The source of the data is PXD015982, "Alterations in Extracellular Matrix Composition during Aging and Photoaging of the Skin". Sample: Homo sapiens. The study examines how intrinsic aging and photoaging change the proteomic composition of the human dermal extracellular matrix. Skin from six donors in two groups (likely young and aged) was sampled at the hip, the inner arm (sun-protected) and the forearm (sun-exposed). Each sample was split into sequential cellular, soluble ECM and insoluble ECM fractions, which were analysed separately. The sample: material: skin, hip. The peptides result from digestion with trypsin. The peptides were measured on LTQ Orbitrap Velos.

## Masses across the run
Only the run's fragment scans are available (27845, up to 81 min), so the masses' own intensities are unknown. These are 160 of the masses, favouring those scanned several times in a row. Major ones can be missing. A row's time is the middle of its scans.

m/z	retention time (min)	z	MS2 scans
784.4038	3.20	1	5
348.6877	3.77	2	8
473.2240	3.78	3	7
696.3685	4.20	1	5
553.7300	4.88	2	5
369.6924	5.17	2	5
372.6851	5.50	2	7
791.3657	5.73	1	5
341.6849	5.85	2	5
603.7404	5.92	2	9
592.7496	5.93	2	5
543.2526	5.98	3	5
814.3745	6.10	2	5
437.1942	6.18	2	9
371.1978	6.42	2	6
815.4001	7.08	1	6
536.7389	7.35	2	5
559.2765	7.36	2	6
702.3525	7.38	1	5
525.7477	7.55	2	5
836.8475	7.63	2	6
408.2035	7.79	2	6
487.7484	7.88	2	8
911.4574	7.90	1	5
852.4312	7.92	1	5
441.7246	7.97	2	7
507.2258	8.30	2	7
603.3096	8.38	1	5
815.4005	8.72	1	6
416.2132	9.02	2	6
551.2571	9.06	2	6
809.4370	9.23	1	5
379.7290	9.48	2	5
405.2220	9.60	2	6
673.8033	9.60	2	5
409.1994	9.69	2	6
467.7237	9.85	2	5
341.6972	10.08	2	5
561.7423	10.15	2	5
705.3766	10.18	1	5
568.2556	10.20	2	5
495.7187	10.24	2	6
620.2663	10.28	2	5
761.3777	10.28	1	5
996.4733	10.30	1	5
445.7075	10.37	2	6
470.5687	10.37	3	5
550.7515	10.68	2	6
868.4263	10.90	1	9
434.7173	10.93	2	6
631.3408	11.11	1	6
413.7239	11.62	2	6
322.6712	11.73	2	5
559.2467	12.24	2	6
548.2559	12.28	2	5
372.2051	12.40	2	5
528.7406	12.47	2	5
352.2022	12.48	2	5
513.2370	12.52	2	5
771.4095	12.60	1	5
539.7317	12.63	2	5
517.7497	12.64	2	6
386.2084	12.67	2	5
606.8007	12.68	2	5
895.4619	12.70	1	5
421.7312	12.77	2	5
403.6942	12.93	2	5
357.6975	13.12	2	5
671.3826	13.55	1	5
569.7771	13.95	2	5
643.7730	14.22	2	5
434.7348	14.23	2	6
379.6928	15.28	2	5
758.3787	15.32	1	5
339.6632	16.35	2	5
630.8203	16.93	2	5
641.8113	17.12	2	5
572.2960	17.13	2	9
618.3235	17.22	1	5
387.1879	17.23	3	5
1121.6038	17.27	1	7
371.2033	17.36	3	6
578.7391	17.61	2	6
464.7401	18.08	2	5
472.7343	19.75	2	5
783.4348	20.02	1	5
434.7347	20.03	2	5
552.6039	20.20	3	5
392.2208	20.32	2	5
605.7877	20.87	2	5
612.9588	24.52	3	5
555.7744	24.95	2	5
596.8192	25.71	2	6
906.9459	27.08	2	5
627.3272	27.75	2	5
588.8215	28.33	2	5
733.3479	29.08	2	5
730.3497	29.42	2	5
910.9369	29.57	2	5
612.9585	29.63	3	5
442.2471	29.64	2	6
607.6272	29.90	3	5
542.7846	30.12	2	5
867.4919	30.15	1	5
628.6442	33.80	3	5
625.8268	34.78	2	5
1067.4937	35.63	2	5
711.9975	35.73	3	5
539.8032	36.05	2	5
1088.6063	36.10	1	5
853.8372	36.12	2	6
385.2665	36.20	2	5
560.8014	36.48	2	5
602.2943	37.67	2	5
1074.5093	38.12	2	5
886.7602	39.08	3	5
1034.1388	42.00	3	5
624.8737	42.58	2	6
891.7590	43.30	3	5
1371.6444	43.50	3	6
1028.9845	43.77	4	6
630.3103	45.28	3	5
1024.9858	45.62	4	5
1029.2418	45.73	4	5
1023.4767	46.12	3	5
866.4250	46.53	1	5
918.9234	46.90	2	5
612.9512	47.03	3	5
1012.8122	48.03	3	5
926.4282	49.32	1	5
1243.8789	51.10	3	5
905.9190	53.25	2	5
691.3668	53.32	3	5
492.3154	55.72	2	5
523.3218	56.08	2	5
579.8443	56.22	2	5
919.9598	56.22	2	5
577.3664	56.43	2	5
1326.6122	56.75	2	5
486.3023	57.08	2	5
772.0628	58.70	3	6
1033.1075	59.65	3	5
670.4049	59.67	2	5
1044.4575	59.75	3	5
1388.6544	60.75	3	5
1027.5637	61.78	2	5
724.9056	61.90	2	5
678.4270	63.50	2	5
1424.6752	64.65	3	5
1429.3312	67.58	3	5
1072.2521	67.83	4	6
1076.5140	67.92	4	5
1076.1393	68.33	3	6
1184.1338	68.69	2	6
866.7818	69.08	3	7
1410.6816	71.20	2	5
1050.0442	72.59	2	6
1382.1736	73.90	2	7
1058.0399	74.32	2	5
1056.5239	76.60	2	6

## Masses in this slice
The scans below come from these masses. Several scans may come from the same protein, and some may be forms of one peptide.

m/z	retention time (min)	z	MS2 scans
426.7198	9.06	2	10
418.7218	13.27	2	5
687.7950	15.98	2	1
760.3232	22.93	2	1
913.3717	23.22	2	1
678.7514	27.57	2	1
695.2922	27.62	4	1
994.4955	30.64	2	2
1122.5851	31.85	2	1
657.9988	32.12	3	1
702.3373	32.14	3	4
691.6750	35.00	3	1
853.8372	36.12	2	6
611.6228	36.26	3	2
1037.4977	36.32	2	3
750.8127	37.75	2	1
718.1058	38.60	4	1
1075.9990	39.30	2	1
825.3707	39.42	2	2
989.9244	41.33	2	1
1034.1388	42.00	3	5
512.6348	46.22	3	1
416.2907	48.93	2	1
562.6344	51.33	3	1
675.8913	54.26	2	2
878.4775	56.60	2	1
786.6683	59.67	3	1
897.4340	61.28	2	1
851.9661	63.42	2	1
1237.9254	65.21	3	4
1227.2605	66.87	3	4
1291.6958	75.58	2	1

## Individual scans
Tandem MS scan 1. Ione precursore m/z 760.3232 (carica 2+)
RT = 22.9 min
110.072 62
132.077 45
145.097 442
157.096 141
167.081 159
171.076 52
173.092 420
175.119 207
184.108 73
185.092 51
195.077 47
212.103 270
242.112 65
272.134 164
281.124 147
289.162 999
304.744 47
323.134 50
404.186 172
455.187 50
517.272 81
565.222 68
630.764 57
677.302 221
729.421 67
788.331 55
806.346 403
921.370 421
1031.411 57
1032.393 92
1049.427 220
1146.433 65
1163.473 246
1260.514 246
Annotated peaks: [(175.119, "y1 +R"), (289.162, "y2 +N"), (404.186, "y3 +D"), (517.272, "y4 +L"), (677.302, "y5 +C(+57.02)"), (806.346, "y6 +E"), (921.370, "y7 +D"), (1049.427, "y8 +Q"), (1163.473, "y9 +N"), (1260.514, "y10 +P"), (630.764, "y10^2"), (173.092, "b2 +TA"), (272.134, "y2-NH3"), (788.331, "y6-H2O"), (1031.411, "y8-H2O"), (242.112, "b3-H2O"), (145.097, "a2"), (157.096, "internal SP-CO"), (167.081, "internal SP-H2O"), (184.108, "internal PN-CO"), (185.092, "internal SP"), (212.103, "internal PN"), (455.187, "internal PNQD")]
Suggested sequence: TASPNQDEC(+57.02)LDNR (confidence 0.99)
From: Fibrillin-1 (FBN1, P35555)

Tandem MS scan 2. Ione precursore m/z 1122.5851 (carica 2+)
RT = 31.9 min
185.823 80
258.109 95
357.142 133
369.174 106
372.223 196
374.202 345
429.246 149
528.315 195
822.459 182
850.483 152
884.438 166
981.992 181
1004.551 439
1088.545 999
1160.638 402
Annotated peaks: [(372.223, "y4"), (429.246, "y5 +G"), (528.315, "y6 +V"), (850.483, "y10"), (1004.551, "y12 +PG"), (1160.638, "y14 +GV"), (258.109, "internal AGE")]
Suggested sequence: GAAGEPGKAGERGVPGPPGAVGPAGK at M+3 (confidence 0.60); none of these (confidence 0.40)
From: Collagen alpha-1(I) chain (COL1A1, P02452), if the peptide is right

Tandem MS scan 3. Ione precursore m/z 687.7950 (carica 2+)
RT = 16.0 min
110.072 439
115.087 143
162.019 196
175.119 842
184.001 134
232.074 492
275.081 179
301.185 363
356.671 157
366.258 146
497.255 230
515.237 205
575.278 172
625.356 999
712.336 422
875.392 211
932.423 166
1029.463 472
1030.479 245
Annotated peaks: [(175.119, "y1 +R"), (575.278, "y5"), (712.336, "y6 +H"), (356.671, "y6^2"), (875.392, "y7 +Y"), (932.423, "y8 +G"), (1029.463, "y9 +P"), (515.237, "y9^2"), (232.074, "b2 +AC(+57.02)"), (275.081, "internal C(+57.02)N"), (110.072, "immonium H")]
Suggested sequence: AC(+57.02)NPGYHSTPDR (confidence 0.99)
From: Fibrillin-1 (FBN1, P35555)

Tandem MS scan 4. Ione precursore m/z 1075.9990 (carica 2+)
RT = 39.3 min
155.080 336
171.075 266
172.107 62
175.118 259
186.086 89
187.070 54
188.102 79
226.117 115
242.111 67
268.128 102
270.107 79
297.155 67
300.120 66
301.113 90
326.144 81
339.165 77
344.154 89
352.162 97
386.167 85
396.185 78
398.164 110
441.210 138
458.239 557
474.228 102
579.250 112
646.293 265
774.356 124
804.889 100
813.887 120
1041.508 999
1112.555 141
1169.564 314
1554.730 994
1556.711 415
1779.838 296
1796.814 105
Annotated peaks: [(175.118, "y1 +R"), (458.239, "y4 +PGE"), (646.293, "y6 +GM"), (774.356, "y7 +Q"), (1041.508, "y10 +PGL"), (1112.555, "y11 +A"), (1169.564, "y12 +G"), (1554.730, "y16"), (1779.838, "y19 +PGA"), (301.113, "b4"), (344.154, "y3-NH3"), (441.210, "y4-NH3"), (804.889, "y17-NH3^2"), (579.250, "b8-H2O"), (155.080, "internal PG"), (171.075, "internal P(+15.99)G"), (186.086, "internal QG"), (187.070, "internal DA"), (226.117, "internal GAP"), (242.111, "internal GAP(+15.99)"), (297.155, "internal AGAP"), (339.165, "internal PGAP(+15.99)"), (386.167, "internal P(+15.99)GSQ"), (396.185, "internal PGAP(+15.99)G")]
Suggested sequence: GDAGAPGAP(+15.99)GSQGAPGLQGMPGER (confidence 0.35); none of these (confidence 0.65)
From: Collagen alpha-1(I) chain (COL1A1, P02452), if the peptide is right

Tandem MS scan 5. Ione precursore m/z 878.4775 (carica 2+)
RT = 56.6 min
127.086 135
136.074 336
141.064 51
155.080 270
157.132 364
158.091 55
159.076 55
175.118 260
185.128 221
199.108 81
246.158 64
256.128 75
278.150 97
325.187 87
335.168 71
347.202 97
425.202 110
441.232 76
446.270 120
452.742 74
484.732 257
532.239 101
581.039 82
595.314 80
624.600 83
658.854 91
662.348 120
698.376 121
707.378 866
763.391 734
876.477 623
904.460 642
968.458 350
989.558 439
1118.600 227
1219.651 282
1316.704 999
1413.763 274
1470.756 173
Annotated peaks: [(175.118, "y1 +R"), (246.158, "y2 +A"), (347.202, "y3 +T"), (446.270, "y4 +V"), (662.348, "y6 +SE"), (763.391, "y7 +T"), (876.477, "y8 +I"), (989.558, "y9 +L"), (1118.600, "y10 +E"), (1219.651, "y11 +T"), (1316.704, "y12 +P"), (658.854, "y12^2"), (1413.763, "y13 +P"), (707.378, "y13^2"), (1470.756, "y14 +G"), (185.128, "b2 +AI"), (158.091, "y1-NH3"), (698.376, "y13-H2O^2"), (325.187, "b4-H2O"), (157.132, "a2"), (127.086, "internal GP-CO"), (141.064, "internal TG-H2O"), (155.080, "internal GP"), (159.076, "internal TG"), (199.108, "internal PT"), (256.128, "internal TGP"), (425.202, "internal PPTE"), (441.232, "internal PTEL")]
Suggested sequence: AITGPPTELITSEVTAR (confidence 0.99)
From: Collagen alpha-1(XIV) chain (COL14A1, Q05707)

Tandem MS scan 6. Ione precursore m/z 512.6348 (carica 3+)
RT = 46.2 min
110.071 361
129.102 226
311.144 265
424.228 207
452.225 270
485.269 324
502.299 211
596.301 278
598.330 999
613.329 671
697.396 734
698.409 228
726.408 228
Annotated peaks: [(598.330, "y6"), (697.396, "y7 +V"), (485.269, "b4"), (613.329, "b5 +Q"), (726.408, "b6 +L"), (129.102, "y1-H2O"), (596.301, "b5-NH3"), (110.071, "immonium H")]
Suggested sequence: K(+57.02)GLEQLLVGGSHLK (confidence 0.20); (+57.02)-KGLEQLLVGGSHLK (confidence 0.15); none of these (confidence 0.65)
The site of the modification is ambiguous.
From: Collagen alpha-1(VI) chain (COL6A1, P12109), if the peptide is right

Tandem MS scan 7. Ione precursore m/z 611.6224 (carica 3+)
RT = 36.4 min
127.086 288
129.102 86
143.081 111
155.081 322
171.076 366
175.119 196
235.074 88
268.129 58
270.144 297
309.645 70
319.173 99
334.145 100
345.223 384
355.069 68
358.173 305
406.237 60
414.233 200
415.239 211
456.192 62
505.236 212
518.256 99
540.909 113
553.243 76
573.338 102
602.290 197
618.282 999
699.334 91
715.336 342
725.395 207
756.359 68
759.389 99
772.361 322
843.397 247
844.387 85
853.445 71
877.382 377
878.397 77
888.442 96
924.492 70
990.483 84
Annotated peaks: [(175.119, "y1 +R"), (319.173, "y3 +SG"), (505.236, "y5 +GE"), (618.282, "y6 +P(+15.99)"), (309.645, "y6^2"), (715.336, "y7 +P"), (358.173, "y7^2"), (772.361, "y8 +G"), (843.397, "y9 +A"), (155.081, "b2 +GP"), (268.129, "b3 +P(+15.99)"), (553.243, "b6 +GPM"), (877.382, "b10"), (127.086, "a2"), (143.081, "internal P(+15.99)G-CO"), (171.076, "internal P(+15.99)G"), (456.192, "internal P(+15.99)GPMG")]
Suggested sequence: GPP(+15.99)GPMGPP(+15.99)GLAGPP(+15.99)GESGR (confidence 0.60); none of these (confidence 0.40)
From: Collagen alpha-1(I) chain (COL1A1, P02452), if the peptide is right

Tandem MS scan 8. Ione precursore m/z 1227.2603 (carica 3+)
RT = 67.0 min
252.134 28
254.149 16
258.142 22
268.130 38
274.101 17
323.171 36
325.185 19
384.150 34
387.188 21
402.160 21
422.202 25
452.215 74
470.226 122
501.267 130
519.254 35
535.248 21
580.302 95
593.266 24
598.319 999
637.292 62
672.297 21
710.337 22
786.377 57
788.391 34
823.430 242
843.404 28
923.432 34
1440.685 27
Annotated peaks: no assignments
Suggested sequence: unidentified

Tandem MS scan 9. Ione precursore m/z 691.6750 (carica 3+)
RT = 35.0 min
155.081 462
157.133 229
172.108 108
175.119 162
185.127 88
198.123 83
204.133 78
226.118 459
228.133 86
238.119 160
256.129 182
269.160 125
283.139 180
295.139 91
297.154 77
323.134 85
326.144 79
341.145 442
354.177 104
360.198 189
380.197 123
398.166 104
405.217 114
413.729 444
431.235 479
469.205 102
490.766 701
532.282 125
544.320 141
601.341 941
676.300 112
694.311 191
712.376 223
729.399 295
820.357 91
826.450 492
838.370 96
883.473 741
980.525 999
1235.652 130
Annotated peaks: [(175.119, "y1 +R"), (360.198, "y3 +GQ"), (431.235, "y4 +A"), (544.320, "y5 +I"), (601.341, "y6 +G"), (729.399, "y7 +Q"), (826.450, "y8 +P"), (413.729, "y8^2"), (883.473, "y9 +G"), (980.525, "y10 +P"), (490.766, "y10^2"), (1235.652, "y13 +PGT"), (838.370, "b11"), (712.376, "y7-NH3"), (405.217, "y8-NH3^2"), (532.282, "y11-H2O^2"), (820.357, "b11-H2O"), (155.081, "internal PG"), (157.133, "internal IA-CO"), (185.127, "internal IA"), (198.123, "internal PQ-CO"), (226.118, "internal PQ"), (238.119, "internal PGT-H2O"), (256.129, "internal PGT"), (283.139, "internal GPQ"), (297.154, "internal PAGA"), (341.145, "internal PGAD"), (398.166, "internal PGADG")]
Suggested sequence: GSPGADGPAGAPGTPGPQGIAGQR (confidence 0.90)
From: Collagen alpha-1(I) chain (COL1A1, P02452)

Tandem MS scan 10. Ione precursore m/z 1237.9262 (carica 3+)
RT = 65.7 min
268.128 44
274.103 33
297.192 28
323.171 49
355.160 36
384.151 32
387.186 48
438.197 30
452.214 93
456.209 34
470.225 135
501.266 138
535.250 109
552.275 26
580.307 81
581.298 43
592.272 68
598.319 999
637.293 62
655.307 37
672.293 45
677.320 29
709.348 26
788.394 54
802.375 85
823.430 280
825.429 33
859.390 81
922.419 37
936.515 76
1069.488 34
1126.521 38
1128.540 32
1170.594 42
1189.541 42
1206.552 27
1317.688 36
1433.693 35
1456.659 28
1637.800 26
Annotated peaks: [(501.266, "y4"), (598.319, "y5 +P"), (823.430, "y7 +PQ"), (936.515, "y8 +L"), (1170.594, "y10 +SF"), (1317.688, "y11 +F"), (1128.540, "y21^2"), (274.103, "b3 +TGD"), (655.307, "b8"), (922.419, "b11 +PP(+15.99)G"), (1189.541, "b14 +PP(+15.99)G"), (1456.659, "b17 +P(+15.99)PG"), (387.186, "y3-NH3"), (580.307, "y5-H2O"), (581.298, "y5-NH3"), (709.348, "y6-NH3"), (384.151, "b5-H2O"), (637.293, "b8-H2O"), (268.128, "internal GPP(+15.99)"), (323.171, "internal PQP"), (355.160, "internal PQE"), (438.197, "internal P(+15.99)GPP(+15.99)G"), (452.214, "internal PPQE"), (535.250, "internal PP(+15.99)GPP(+15.99)G"), (677.320, "internal PQPPQE")]
Suggested sequence: TGDAGPVGPP(+15.99)GPP(+15.99)GP(+15.99)PGP(+15.99)PGPPSAGFDFSFLPQPPQEK (confidence 0.10); TGDAGPVGP(+15.99)PGPP(+15.99)GPP(+15.99)GP(+15.99)PGPPSAGFDFSFLPQPPQEK (confidence 0.10); TGDAGPVGP(+15.99)PGPP(+15.99)GP(+15.99)PGPP(+15.99)GPPSAGFDFSFLPQPPQEK (confidence 0.10); none of these (confidence 0.70)
The site of the modification is ambiguous.
From: Collagen alpha-1(I) chain (COL1A1, P02452), if the peptide is right

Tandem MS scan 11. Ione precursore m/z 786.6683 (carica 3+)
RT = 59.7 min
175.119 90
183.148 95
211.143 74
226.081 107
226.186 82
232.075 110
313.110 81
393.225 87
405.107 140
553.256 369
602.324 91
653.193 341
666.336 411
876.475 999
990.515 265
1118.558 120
Annotated peaks: [(175.119, "y1 +R"), (393.225, "y3 +AF"), (553.256, "y4 +C(+57.02)"), (666.336, "y5 +L"), (876.475, "y7 +PL"), (990.515, "y8 +N"), (1118.558, "y9 +Q"), (653.193, "b5"), (183.148, "internal PL-CO"), (211.143, "internal PL"), (232.075, "internal C(+57.02)A"), (405.107, "internal C(+57.02)ED")]
Suggested sequence: M(+15.99)TC(+57.02)EDINEC(+57.02)AQNPLLC(+57.02)AFR (confidence 0.90)
From: Fibrillin-1 (FBN1, P35555)

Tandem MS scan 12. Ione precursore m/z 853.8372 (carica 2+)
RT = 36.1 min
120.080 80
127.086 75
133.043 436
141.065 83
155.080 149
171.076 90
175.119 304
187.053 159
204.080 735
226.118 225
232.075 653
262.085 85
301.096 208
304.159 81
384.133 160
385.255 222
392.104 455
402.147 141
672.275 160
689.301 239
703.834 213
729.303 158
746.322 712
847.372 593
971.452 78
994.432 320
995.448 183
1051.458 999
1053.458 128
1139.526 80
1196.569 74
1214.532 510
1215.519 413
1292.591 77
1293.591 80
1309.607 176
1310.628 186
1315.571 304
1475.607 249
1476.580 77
Annotated peaks: [(175.119, "y1 +R"), (304.159, "y2 +E"), (689.301, "y5 +PQC(+57.02)"), (746.322, "y6 +G"), (847.372, "y7 +T"), (994.432, "y8 +F"), (1051.458, "y9 +G"), (1214.532, "y10 +Y"), (1315.571, "y11 +T"), (1475.607, "y12 +C(+57.02)"), (232.075, "b2 +C(+57.02)A"), (392.104, "b3 +C(+57.02)"), (672.275, "y5-NH3"), (729.303, "y6-NH3"), (133.043, "a1"), (204.080, "a2"), (127.086, "internal GP-CO"), (155.080, "internal GP"), (226.118, "internal PQ"), (262.085, "internal C(+57.02)T"), (120.080, "immonium F")]
Suggested sequence: C(+57.02)AC(+57.02)TYGFTGPQC(+57.02)ER (confidence 0.99)
From: Fibrillin-1 (FBN1, P35555)

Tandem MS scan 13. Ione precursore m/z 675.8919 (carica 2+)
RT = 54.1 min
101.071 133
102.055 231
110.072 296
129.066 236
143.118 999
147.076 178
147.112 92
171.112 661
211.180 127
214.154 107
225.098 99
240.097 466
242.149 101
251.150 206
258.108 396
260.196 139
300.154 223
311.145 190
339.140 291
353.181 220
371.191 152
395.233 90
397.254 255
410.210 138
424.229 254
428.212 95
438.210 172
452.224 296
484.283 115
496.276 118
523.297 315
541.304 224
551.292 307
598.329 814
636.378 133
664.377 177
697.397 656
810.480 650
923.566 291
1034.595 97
Annotated peaks: [(147.112, "y1 +K"), (260.196, "y2 +L"), (397.254, "y3 +H"), (484.283, "y4 +S"), (598.329, "y6 +GG"), (697.397, "y7 +V"), (923.566, "y9 +LL"), (171.112, "b2 +GL"), (300.154, "b3 +E"), (428.212, "b4 +Q"), (1034.595, "y10-NH3"), (143.118, "a2"), (214.154, "internal QL-CO"), (225.098, "internal SH"), (240.097, "internal EQ-H2O"), (242.149, "internal QL"), (251.150, "internal HL"), (258.108, "internal EQ"), (339.140, "internal GGSH"), (353.181, "internal LEQ-H2O"), (371.191, "internal LEQ"), (101.071, "immonium Q"), (102.055, "immonium E"), (110.072, "immonium H")]
Suggested sequence: GLEQLLVGGSHLK (confidence 0.99)
From: Collagen alpha-1(VI) chain (COL6A1, P12109)

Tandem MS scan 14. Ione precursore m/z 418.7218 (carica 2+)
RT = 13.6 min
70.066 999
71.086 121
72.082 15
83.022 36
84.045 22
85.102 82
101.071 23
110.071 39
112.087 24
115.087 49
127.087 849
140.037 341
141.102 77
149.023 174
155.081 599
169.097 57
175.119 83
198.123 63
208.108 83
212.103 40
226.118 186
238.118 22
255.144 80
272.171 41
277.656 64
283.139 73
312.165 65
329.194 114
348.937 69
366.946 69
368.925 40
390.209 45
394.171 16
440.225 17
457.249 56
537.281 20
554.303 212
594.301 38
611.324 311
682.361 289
Annotated peaks: [(175.119, "y1 +R"), (272.171, "y2 +P"), (329.194, "y3 +G"), (457.249, "y4 +Q"), (554.303, "y5 +P"), (277.656, "y5^2"), (611.324, "y6 +G"), (682.361, "y7 +A"), (390.209, "y8^2 +P"), (155.081, "b2 +GP"), (226.118, "b3 +A"), (283.139, "b4 +G"), (255.144, "y2-NH3"), (312.165, "y3-NH3"), (440.225, "y4-NH3"), (537.281, "y5-NH3"), (594.301, "y6-NH3"), (208.108, "b3-H2O"), (127.087, "a2"), (198.123, "a3"), (141.102, "internal PA-CO"), (169.097, "internal PA"), (70.066, "immonium P"), (84.045, "immonium Q-NH3"), (101.071, "immonium Q"), (112.087, "immonium R-NH3")]
Suggested sequence: GPAGPQGPR (confidence 0.99)
From: Collagen alpha-1(I) chain (COL1A1, P02452)

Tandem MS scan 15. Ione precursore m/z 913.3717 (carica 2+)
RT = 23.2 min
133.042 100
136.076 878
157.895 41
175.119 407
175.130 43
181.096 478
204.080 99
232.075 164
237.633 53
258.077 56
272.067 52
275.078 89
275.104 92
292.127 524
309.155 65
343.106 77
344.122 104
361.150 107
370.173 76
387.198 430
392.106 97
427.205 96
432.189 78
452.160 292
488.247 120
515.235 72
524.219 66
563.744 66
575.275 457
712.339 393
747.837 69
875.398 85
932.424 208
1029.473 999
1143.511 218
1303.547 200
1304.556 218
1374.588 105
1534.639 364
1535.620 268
Against scan 3, this peptide measures about 451.15 Da heavier. The peaks in common include scan 3's y1, y5, y6, y7, y8, y9 and y9^2.
Annotated peaks: [(175.119, "y1 +R"), (387.198, "y3 +PD"), (488.247, "y4 +T"), (575.275, "y5 +S"), (712.339, "y6 +H"), (875.398, "y7 +Y"), (932.424, "y8 +G"), (1029.473, "y9 +P"), (515.235, "y9^2"), (1143.511, "y10 +N"), (1303.547, "y11 +C(+57.02)"), (1374.588, "y12 +A"), (1534.639, "y13 +C(+57.02)"), (292.127, "b2 +YQ"), (452.160, "b3 +C(+57.02)"), (370.173, "y3-NH3"), (563.744, "y10-NH3^2"), (275.104, "b2-NH3"), (204.080, "internal C(+57.02)A-CO"), (232.075, "internal C(+57.02)A"), (275.078, "internal C(+57.02)N"), (392.106, "internal C(+57.02)AC(+57.02)"), (432.189, "internal NPGY"), (133.042, "immonium C(cam)"), (136.076, "immonium Y"), (1304.556, "y11 iso1")]
Suggested sequence: YQC(+57.02)AC(+57.02)NPGYHSTPDR (confidence 0.99)
From: Fibrillin-1 (FBN1, P35555)

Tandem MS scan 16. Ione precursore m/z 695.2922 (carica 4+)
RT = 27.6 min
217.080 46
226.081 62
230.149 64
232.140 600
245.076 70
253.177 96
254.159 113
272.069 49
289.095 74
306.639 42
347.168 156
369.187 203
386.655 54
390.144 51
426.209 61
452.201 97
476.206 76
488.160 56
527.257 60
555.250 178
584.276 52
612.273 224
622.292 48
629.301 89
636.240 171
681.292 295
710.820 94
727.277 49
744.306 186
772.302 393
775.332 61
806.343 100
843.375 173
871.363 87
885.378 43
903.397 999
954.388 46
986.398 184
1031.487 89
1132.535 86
Annotated peaks: [(232.140, "y2 +GR"), (347.168, "y3 +N(+0.98)"), (476.206, "y4 +E"), (636.240, "y5 +C(+57.02)"), (806.343, "y7 +GI"), (903.397, "y8 +P"), (452.201, "y8^2"), (1031.487, "y9 +K"), (1132.535, "y10 +T"), (710.820, "y12^2 +C(+57.02)Q"), (775.332, "y13^2 +E"), (954.388, "y16^2 +DEN"), (254.159, "b2 +RP"), (369.187, "b3 +D"), (426.209, "b4 +G"), (555.250, "b5 +E"), (612.273, "b6 +G"), (306.639, "b6^2"), (772.302, "b7 +C(+57.02)"), (386.655, "b7^2"), (871.363, "b8 +V"), (986.398, "b9 +D"), (885.378, "y8-H2O"), (622.292, "y11-NH3^2"), (527.257, "a5"), (584.276, "a6"), (744.306, "a7"), (843.375, "a8"), (217.080, "internal DE-CO"), (230.149, "internal TK"), (245.076, "internal DE"), (289.095, "internal C(+57.02)Q"), (390.144, "internal C(+57.02)QT"), (488.160, "internal DENE")]
Suggested sequence: RPDGEGC(+57.02)VDENEC(+57.02)QTKPGIC(+57.02)EN(+0.98)GR (confidence 0.99)
From: Fibrillin-1 (FBN1, P35555)

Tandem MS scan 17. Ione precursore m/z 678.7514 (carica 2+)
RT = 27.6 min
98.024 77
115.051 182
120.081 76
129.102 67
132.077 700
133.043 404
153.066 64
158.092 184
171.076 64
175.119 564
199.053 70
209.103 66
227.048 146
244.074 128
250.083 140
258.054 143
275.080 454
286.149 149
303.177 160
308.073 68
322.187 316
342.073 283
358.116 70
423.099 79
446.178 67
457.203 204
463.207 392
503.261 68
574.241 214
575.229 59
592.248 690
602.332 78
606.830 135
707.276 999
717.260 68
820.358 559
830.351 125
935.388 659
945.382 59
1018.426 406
Annotated peaks: [(175.119, "y1 +R"), (303.177, "y2 +Q"), (463.207, "y3 +C(+57.02)"), (592.248, "y4 +E"), (707.276, "y5 +D"), (820.358, "y6 +I"), (935.388, "y7 +D"), (275.080, "b2 +NC(+57.02)"), (158.092, "y1-NH3"), (286.149, "y2-NH3"), (446.178, "y3-NH3"), (574.241, "y4-H2O"), (1018.426, "y8-CH4SO"), (258.054, "b2-NH3"), (358.116, "b3-CH4SO"), (308.073, "internal C(+57.02)M(+15.99)"), (423.099, "internal C(+57.02)M(+15.99)D"), (133.043, "immonium C(cam)")]
Suggested sequence: NC(+57.02)M(+15.99)DIDEC(+57.02)QR (confidence 0.99)
From: Fibrillin-1 (FBN1, P35555)

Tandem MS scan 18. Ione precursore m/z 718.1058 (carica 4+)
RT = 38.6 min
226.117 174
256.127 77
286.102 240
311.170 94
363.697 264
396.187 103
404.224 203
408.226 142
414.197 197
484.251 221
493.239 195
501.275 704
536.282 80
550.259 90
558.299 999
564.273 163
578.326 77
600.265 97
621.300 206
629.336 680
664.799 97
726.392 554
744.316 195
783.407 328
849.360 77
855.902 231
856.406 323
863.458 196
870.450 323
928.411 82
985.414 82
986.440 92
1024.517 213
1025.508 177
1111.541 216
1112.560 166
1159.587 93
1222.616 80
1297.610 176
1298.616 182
Annotated peaks: [(404.224, "y4"), (501.275, "y5 +P"), (558.299, "y6 +G"), (629.336, "y7 +A"), (726.392, "y8 +P"), (363.697, "y8^2"), (783.407, "y9 +G"), (870.450, "y10 +S"), (484.251, "y11^2 +P"), (1024.517, "y12 +G"), (1111.541, "y13 +S"), (1297.610, "y15 +GE"), (855.902, "y19^2"), (863.458, "b10"), (311.170, "b4-H2O"), (408.226, "b5-H2O"), (578.326, "b7-H2O"), (226.117, "internal GPA"), (256.127, "internal TGP"), (286.102, "internal P(+15.99)GD"), (396.187, "internal P(+15.99)GPAG"), (414.197, "internal P(+15.99)GDK"), (493.239, "internal PP(+15.99)GPAG"), (600.265, "internal P(+15.99)GDKGE"), (856.406, "y19^2 iso1"), (1298.616, "y15 iso1")]
Suggested sequence: GLTGPIGPP(+15.99)GPAGAP(+15.99)GDKGESGPSGPAGPTGAR (confidence 0.35); none of these (confidence 0.65)
From: Collagen alpha-1(I) chain (COL1A1, P02452), if the peptide is right

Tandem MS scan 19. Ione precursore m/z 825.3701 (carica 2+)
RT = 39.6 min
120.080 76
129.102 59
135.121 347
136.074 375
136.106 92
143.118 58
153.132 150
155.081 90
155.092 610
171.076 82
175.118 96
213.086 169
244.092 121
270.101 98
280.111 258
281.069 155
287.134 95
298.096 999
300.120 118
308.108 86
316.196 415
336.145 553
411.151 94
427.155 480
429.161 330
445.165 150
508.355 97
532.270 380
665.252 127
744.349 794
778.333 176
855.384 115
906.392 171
Annotated peaks: [(153.132, "y1 +K(+6.02)"), (316.196, "y2 +Y"), (532.270, "y4 +SE"), (744.349, "y6 +PD"), (298.096, "b2 +HC(+57.02)"), (445.165, "b3 +F"), (665.252, "b5 +YG"), (778.333, "b6 +L"), (906.392, "b7 +Q"), (135.121, "y1-H2O"), (136.106, "y1-NH3"), (855.384, "y7-NH3"), (427.155, "b3-H2O"), (270.101, "a2"), (213.086, "internal PD"), (280.111, "internal C(+57.02)F-CO"), (300.120, "internal PDS"), (308.108, "internal C(+57.02)F"), (429.161, "internal PDSE"), (120.080, "immonium F"), (136.074, "immonium Y")]
Suggested sequence: HC(+57.02)FYGLQPDSEYK(+6.02) (confidence 0.99)
From: Collagen alpha-1(XIV) chain (COL14A1, Q05707)

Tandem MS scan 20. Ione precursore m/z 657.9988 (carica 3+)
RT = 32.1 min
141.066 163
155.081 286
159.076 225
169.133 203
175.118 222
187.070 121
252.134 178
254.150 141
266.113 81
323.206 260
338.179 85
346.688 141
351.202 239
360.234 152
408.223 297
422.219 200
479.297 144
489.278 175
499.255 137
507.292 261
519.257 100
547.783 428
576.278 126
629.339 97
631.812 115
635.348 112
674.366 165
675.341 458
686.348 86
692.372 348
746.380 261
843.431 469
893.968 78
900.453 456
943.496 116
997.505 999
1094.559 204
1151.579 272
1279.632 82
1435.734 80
Annotated peaks: [(175.118, "y1 +R"), (360.234, "y3 +GK"), (489.278, "y4 +E"), (675.341, "y6 +GE"), (746.380, "y7 +A"), (843.431, "y8 +P"), (422.219, "y8^2"), (900.453, "y9 +G"), (997.505, "y10 +P"), (499.255, "y10^2"), (1094.559, "y11 +P"), (547.783, "y11^2"), (1151.579, "y12 +G"), (1279.632, "y13 +Q"), (1435.734, "y15 +GV"), (187.070, "b2 +GE"), (631.812, "y13-NH3^2"), (266.113, "b3-H2O"), (519.257, "b6-H2O"), (576.278, "b7-H2O"), (159.076, "a2"), (155.081, "internal PG"), (252.134, "internal PGP"), (254.150, "internal GPV"), (351.202, "internal PGPV"), (408.223, "internal PGPVG"), (507.292, "internal PGPVGV")]
Suggested sequence: GEPGPVGVQGPPGPAGEEGKR (confidence 0.99)
From: Collagen alpha-1(I) chain (COL1A1, P02452)

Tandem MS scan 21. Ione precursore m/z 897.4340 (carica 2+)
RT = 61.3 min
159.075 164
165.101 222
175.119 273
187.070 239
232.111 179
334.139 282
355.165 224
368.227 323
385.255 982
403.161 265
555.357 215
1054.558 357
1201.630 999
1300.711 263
Annotated peaks: [(175.119, "y1 +R"), (385.255, "y3 +PL"), (555.357, "y5 +GL"), (1054.558, "y9"), (1201.630, "y10 +F"), (1300.711, "y11 +V"), (187.070, "b2 +DA"), (334.139, "b3 +F"), (368.227, "y3-NH3"), (159.075, "a2")]
Suggested sequence: DAFC(+57.02)VFEQNQGLPLR (confidence 0.99)
From: Amine oxidase [copper-containing] 3 (AOC3, Q16853)

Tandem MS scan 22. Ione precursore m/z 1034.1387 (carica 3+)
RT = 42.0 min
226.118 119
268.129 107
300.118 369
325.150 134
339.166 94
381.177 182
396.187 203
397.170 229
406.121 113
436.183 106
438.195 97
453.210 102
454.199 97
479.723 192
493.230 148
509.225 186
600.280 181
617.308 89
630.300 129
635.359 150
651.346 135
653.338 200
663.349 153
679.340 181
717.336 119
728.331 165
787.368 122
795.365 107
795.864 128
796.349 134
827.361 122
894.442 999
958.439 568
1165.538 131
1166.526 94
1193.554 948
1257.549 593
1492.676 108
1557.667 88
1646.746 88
Annotated peaks: [(630.300, "y6"), (717.336, "y7 +S"), (958.439, "y10 +P(+15.99)GA"), (479.723, "y10^2"), (1257.549, "y13 +P(+15.99)GE"), (827.361, "y17^2"), (679.340, "b8"), (651.346, "a8"), (226.118, "internal GAP"), (268.129, "internal P(+15.99)GP"), (300.118, "internal P(+15.99)GE"), (325.150, "internal GPP(+15.99)G"), (339.166, "internal PP(+15.99)GA"), (381.177, "internal P(+15.99)GPP(+15.99)"), (396.187, "internal QGPP(+15.99)"), (397.170, "internal PP(+15.99)GE"), (438.195, "internal P(+15.99)GPP(+15.99)G")]
Suggested sequence: GLP(+15.99)GPP(+15.99)GAPGPQGFQGPP(+15.99)GEP(+15.99)GEP(+15.99)GASGP(+15.99)MGPR (confidence 0.25); none of these (confidence 0.75)
From: Collagen alpha-1(I) chain (COL1A1, P02452), if the peptide is right

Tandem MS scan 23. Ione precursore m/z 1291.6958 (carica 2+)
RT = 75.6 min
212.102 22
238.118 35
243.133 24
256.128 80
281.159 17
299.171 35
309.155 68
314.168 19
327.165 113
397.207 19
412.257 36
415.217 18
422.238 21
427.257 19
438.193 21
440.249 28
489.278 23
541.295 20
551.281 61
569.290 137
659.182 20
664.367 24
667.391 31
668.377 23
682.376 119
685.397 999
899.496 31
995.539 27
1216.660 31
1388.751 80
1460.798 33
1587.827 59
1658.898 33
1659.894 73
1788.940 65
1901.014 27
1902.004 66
Annotated peaks: [(489.278, "y4"), (685.397, "y6 +PV"), (899.496, "y8 +VD"), (1216.660, "y11 +GFI"), (1388.751, "y13 +AT"), (1587.827, "y15 +QA"), (1658.898, "y16 +A"), (1901.014, "y18 +LE"), (256.128, "b3 +PGT"), (327.165, "b4 +A"), (440.249, "b5 +L"), (569.290, "b6 +E"), (682.376, "b7 +L"), (995.539, "b10 +LEA"), (667.391, "y6-H2O"), (668.377, "y6-NH3"), (238.118, "b3-H2O"), (309.155, "b4-H2O"), (422.238, "b5-H2O"), (551.281, "b6-H2O"), (664.367, "b7-H2O"), (299.171, "a4"), (412.257, "a5"), (541.295, "a6"), (243.133, "internal LE"), (314.168, "internal ALE"), (415.217, "internal TALE"), (427.257, "internal ALEL")]
Suggested sequence: PGTALELLEAQAATGFIVDPVSNLR (confidence 0.99)
From: Desmoplakin (DSP, P15924)

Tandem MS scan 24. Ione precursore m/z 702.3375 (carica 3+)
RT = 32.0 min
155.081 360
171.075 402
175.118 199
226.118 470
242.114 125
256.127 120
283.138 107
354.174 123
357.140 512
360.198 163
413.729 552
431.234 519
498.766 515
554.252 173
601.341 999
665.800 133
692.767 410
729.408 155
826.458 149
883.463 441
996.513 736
Annotated peaks: [(175.118, "y1 +R"), (360.198, "y3 +GQ"), (431.234, "y4 +A"), (601.341, "y6 +GI"), (729.408, "y7 +Q"), (826.458, "y8 +P"), (413.729, "y8^2"), (883.463, "y9 +G"), (996.513, "y10 +P(+15.99)"), (498.766, "y10^2"), (242.114, "b3 +GSP"), (155.081, "internal PG"), (171.075, "internal P(+15.99)G"), (226.118, "internal PQ"), (283.138, "internal GPQ")]
Suggested sequence: GSPGADGPAGAP(+15.99)GTP(+15.99)GPQGIAGQR (confidence 0.20); GSP(+15.99)GADGPAGAPGTP(+15.99)GPQGIAGQR (confidence 0.15); none of these (confidence 0.65)
The site of the modification is ambiguous.
From: Collagen alpha-1(I) chain (COL1A1, P02452), if the peptide is right

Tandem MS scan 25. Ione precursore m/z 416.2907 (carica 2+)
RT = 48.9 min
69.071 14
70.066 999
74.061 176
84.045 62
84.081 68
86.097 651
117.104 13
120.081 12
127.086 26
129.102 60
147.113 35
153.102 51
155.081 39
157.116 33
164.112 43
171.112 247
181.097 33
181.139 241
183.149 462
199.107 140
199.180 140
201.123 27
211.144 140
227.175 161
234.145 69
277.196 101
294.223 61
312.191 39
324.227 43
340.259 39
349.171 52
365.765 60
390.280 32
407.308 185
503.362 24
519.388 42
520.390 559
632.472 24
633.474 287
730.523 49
Annotated peaks: [(181.139, "y1 +R(+6.02)"), (294.223, "y2 +I"), (407.308, "y3 +L"), (520.390, "y4 +L"), (633.474, "y5 +I"), (730.523, "y6 +P"), (365.765, "y6^2"), (199.107, "b2 +TP"), (312.191, "b3 +I"), (164.112, "y1-NH3"), (277.196, "y2-NH3"), (390.280, "y3-NH3"), (503.362, "y4-NH3"), (181.097, "b2-H2O"), (74.061, "a1"), (171.112, "a2"), (183.149, "internal PI-CO"), (199.180, "internal IL-CO"), (211.144, "internal PI"), (227.175, "internal IL"), (324.227, "internal PIL"), (340.259, "internal ILL"), (70.066, "immonium P"), (86.097, "immonium L/I")]
Suggested sequence: TPILLIR(+6.02) (confidence 0.99)
From: Protein-lysine 6-oxidase (LOX, P28300)

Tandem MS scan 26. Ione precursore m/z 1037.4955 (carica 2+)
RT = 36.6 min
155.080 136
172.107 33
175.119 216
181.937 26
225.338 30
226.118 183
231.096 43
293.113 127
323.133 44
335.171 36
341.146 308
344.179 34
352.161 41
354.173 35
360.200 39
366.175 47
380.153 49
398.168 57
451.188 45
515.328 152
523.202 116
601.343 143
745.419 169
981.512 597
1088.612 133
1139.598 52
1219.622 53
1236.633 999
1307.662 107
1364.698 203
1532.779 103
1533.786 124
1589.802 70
Relative to scan 9, the neutral mass is about 0.97 Da heavier. Shared peaks include that scan's y1, y3 and y6. Shifted by that mass: scan 9's y10 to 981.512, y13 to 1236.633.
Annotated peaks: [(175.119, "y1 +R"), (360.200, "y3 +GQ"), (601.343, "y6 +GIA"), (981.512, "y10"), (1236.633, "y13 +PGT"), (1307.662, "y14 +A"), (1364.698, "y15 +G"), (1532.779, "y17 +PA"), (1589.802, "y18 +G"), (1219.622, "y13-NH3"), (352.161, "b5-H2O"), (155.080, "internal PG"), (226.118, "internal PGA"), (341.146, "internal PGAD"), (398.168, "internal PGADG"), (1533.786, "y17 iso1")]
Suggested sequence: GSPGADGPAGAPGTPGPQ(+0.98)GIAGQR (confidence 0.85); none of these (confidence 0.15)
From: Collagen alpha-1(I) chain (COL1A1, P02452)

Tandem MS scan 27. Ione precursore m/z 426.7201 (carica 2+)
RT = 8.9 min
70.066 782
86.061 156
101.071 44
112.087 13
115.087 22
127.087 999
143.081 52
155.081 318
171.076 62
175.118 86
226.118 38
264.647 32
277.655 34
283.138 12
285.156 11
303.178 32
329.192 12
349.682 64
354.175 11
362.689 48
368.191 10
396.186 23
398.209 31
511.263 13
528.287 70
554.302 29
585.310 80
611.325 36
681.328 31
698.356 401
Annotated peaks: no assignments
Suggested sequence: no confident match

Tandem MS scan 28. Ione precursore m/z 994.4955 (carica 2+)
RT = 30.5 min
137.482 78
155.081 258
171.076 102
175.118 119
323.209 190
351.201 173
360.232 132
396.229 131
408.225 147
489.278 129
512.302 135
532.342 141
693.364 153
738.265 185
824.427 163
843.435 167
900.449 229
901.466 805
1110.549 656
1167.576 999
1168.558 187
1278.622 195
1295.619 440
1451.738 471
Against scan 20, the neutral mass is about 16.00 Da heavier. Recurring here: that scan's y1, y3, y4, y8 and y9. Shifted by that mass: that scan's y11 to 1110.549, y12 to 1167.576, y13 to 1295.619, y15 to 1451.738.
Annotated peaks: [(175.118, "y1 +R"), (360.232, "y3 +GK"), (489.278, "y4 +E"), (843.435, "y8"), (900.449, "y9 +G"), (1110.549, "y11 +PP(+15.99)"), (1167.576, "y12 +G"), (1295.619, "y13 +Q"), (1451.738, "y15 +GV"), (824.427, "y17^2 +PV"), (901.466, "y19^2 +PG"), (693.364, "b8"), (1278.622, "y13-NH3"), (155.081, "internal PG"), (171.076, "internal P(+15.99)G"), (351.201, "internal PGPV"), (408.225, "internal PGPVG")]
Suggested sequence: GEPGPVGVQGPP(+15.99)GPAGEEGKR (confidence 0.70); none of these (confidence 0.30)
From: Collagen alpha-1(I) chain (COL1A1, P02452), if the peptide is right

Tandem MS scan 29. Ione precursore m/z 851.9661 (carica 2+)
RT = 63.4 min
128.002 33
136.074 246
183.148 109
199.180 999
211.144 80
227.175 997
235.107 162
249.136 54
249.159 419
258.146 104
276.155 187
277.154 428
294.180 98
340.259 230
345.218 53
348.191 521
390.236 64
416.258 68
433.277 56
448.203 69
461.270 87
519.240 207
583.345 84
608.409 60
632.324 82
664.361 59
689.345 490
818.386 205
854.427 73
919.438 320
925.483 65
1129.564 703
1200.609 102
Annotated peaks: [(276.155, "y2 +EK"), (448.203, "y4 +GD"), (519.240, "y5 +A"), (632.324, "y6 +L"), (689.345, "y7 +G"), (818.386, "y8 +E"), (919.438, "y9 +T"), (1129.564, "y11 +PL"), (1200.609, "y12 +A"), (227.175, "b2 +LI"), (340.259, "b3 +L"), (258.146, "y2-H2O"), (199.180, "a2"), (183.148, "internal PL-CO"), (211.144, "internal PL"), (235.107, "internal YA"), (249.159, "internal LY-CO"), (277.154, "internal LY"), (348.191, "internal LYA"), (390.236, "internal ILY"), (136.074, "immonium Y")]
Suggested sequence: LILYAPLTEGLAGDEK (confidence 0.99)
From: Collagen alpha-1(XIV) chain (COL14A1, Q05707)

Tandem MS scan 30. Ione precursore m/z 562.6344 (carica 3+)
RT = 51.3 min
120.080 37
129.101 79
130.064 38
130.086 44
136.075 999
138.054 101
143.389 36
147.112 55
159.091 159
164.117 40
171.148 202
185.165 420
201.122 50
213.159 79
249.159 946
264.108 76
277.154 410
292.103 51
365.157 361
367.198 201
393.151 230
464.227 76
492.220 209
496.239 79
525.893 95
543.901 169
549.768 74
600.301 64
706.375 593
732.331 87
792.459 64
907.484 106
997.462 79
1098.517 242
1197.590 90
Annotated peaks: [(147.112, "y1 +K"), (367.198, "y3 +GY"), (496.239, "y4 +E"), (706.375, "y6 +PL"), (997.462, "y9 +D(-18.01)GH"), (1098.517, "y10 +T"), (549.768, "y10^2"), (1197.590, "y11 +V"), (277.154, "b2 +YL"), (129.101, "y1-H2O"), (130.086, "y1-NH3"), (249.159, "a2"), (185.165, "internal IV-CO"), (201.122, "internal VT"), (213.159, "internal IV"), (292.103, "internal D(-18.01)GH"), (393.151, "internal TD(-18.01)GH"), (136.075, "immonium Y")]
Suggested sequence: YLIVVTD(-18.01)GHPLEGYK (confidence 0.80); none of these (confidence 0.20)
From: Collagen alpha-1(VI) chain (COL6A1, P12109), if the peptide is right

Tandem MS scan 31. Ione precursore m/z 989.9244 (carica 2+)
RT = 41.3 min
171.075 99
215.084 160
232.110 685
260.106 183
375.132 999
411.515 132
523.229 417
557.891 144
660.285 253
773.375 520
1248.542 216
Annotated peaks: [(523.229, "y4"), (660.285, "y5 +H"), (773.375, "y6 +L"), (1248.542, "y10"), (260.106, "b2 +C(+57.02)V"), (375.132, "b3 +D"), (232.110, "a2")]
Suggested sequence: C(+57.02)VDINEC(+57.02)VTDLHTC(+57.02)SR (confidence 0.90)
From: a variant or close relative of Fibulin-2 (FBLN2, P98095)

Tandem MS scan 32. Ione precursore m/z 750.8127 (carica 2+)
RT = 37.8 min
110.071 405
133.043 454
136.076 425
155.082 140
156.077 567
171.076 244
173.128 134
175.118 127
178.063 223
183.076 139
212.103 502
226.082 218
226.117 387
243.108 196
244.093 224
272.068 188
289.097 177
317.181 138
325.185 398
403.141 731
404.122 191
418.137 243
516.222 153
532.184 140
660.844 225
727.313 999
Annotated peaks: [(156.077, "y1 +H"), (243.108, "y2 +S"), (403.141, "y3 +C(+57.02)"), (516.222, "y4 +I"), (727.313, "y6 +PN"), (244.093, "b2 +NE"), (404.122, "b3 +C(+57.02)"), (532.184, "b4 +Q"), (226.082, "b2-H2O"), (212.103, "internal PN"), (289.097, "internal C(+57.02)Q"), (325.185, "internal IPN"), (418.137, "internal EC(+57.02)Q"), (110.071, "immonium H"), (133.043, "immonium C(cam)")]
Suggested sequence: NEC(+57.02)QEIPNIC(+57.02)SH (confidence 0.99)
From: Fibrillin-1 (FBN1, P35555)

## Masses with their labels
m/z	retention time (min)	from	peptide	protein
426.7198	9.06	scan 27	unlabelled	-
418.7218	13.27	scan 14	GPAGPQGPR	COL1A1
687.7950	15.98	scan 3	AC(+57.02)NPGYHSTPDR	FBN1
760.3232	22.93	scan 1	TASPNQDEC(+57.02)LDNR	FBN1
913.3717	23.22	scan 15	YQC(+57.02)AC(+57.02)NPGYHSTPDR	FBN1
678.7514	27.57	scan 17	NC(+57.02)M(+15.99)DIDEC(+57.02)QR	FBN1
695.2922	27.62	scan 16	RPDGEGC(+57.02)VDENEC(+57.02)QTKPGIC(+57.02)EN(+0.98)GR	FBN1
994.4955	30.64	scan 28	GEPGPVGVQGPP(+15.99)GPAGEEGKR (uncertain)	COL1A1, if the peptide is right
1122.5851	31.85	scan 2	GAAGEPGKAGERGVPGPPGAVGPAGK at M+3 (uncertain)	COL1A1, if the peptide is right
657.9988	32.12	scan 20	GEPGPVGVQGPPGPAGEEGKR	COL1A1
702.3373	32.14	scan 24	GSPGADGPAGAP(+15.99)GTP(+15.99)GPQGIAGQR (only a guess)	COL1A1, if the peptide is right
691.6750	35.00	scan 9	GSPGADGPAGAPGTPGPQGIAGQR	COL1A1
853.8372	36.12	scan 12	C(+57.02)AC(+57.02)TYGFTGPQC(+57.02)ER	FBN1
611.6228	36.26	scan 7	GPP(+15.99)GPMGPP(+15.99)GLAGPP(+15.99)GESGR (uncertain)	COL1A1, if the peptide is right
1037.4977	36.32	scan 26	GSPGADGPAGAPGTPGPQ(+0.98)GIAGQR	COL1A1
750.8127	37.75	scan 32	NEC(+57.02)QEIPNIC(+57.02)SH	FBN1
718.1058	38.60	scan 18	GLTGPIGPP(+15.99)GPAGAP(+15.99)GDKGESGPSGPAGPTGAR (only a guess)	COL1A1, if the peptide is right
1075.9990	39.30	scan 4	GDAGAPGAP(+15.99)GSQGAPGLQGMPGER (only a guess)	COL1A1, if the peptide is right
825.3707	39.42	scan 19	HC(+57.02)FYGLQPDSEYK(+6.02)	COL14A1
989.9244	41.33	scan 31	C(+57.02)VDINEC(+57.02)VTDLHTC(+57.02)SR	a variant or close relative of FBLN2
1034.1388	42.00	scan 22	GLP(+15.99)GPP(+15.99)GAPGPQGFQGPP(+15.99)GEP(+15.99)GEP(+15.99)GASGP(+15.99)MGPR (only a guess)	COL1A1, if the peptide is right
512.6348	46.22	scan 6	K(+57.02)GLEQLLVGGSHLK (only a guess)	COL6A1, if the peptide is right
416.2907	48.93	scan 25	TPILLIR(+6.02)	LOX
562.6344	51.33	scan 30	YLIVVTD(-18.01)GHPLEGYK (uncertain)	COL6A1, if the peptide is right
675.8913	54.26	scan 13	GLEQLLVGGSHLK	COL6A1
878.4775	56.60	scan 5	AITGPPTELITSEVTAR	COL14A1
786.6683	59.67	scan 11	M(+15.99)TC(+57.02)EDINEC(+57.02)AQNPLLC(+57.02)AFR	FBN1
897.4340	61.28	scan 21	DAFC(+57.02)VFEQNQGLPLR	AOC3
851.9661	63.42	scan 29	LILYAPLTEGLAGDEK	COL14A1
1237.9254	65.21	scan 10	TGDAGPVGPP(+15.99)GPP(+15.99)GP(+15.99)PGP(+15.99)PGPPSAGFDFSFLPQPPQEK (only a guess)	COL1A1, if the peptide is right
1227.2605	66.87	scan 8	unlabelled	-
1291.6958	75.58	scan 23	PGTALELLEAQAATGFIVDPVSNLR	DSP

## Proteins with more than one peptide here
- Scans 1, 3, 11, 12, 15, 16, 17 and 32: 8 peptides of Fibrillin-1 (FBN1, P35555). These scans cover residues 166-179, 1110-1119, 1178-1192, 1851-1862, 2202-2220, 2283-2306 and 2323-2335 of its 2871 residues.
- Scans 5, 19 and 29: 3 peptides of Collagen alpha-1(XIV) chain (COL14A1, Q05707). These scans cover residues 351-367, 473-488 and 972-984 of its 1796 residues.
- Scans 9, 14, 20 and 26: 3 peptides of Collagen alpha-1(I) chain (COL1A1, P02452). These scans cover residues 449-469, 935-958 and 1085-1093 of its 1464 residues. Scans 2, 4, 7, 10, 18, 22, 24 and 28 may belong here too.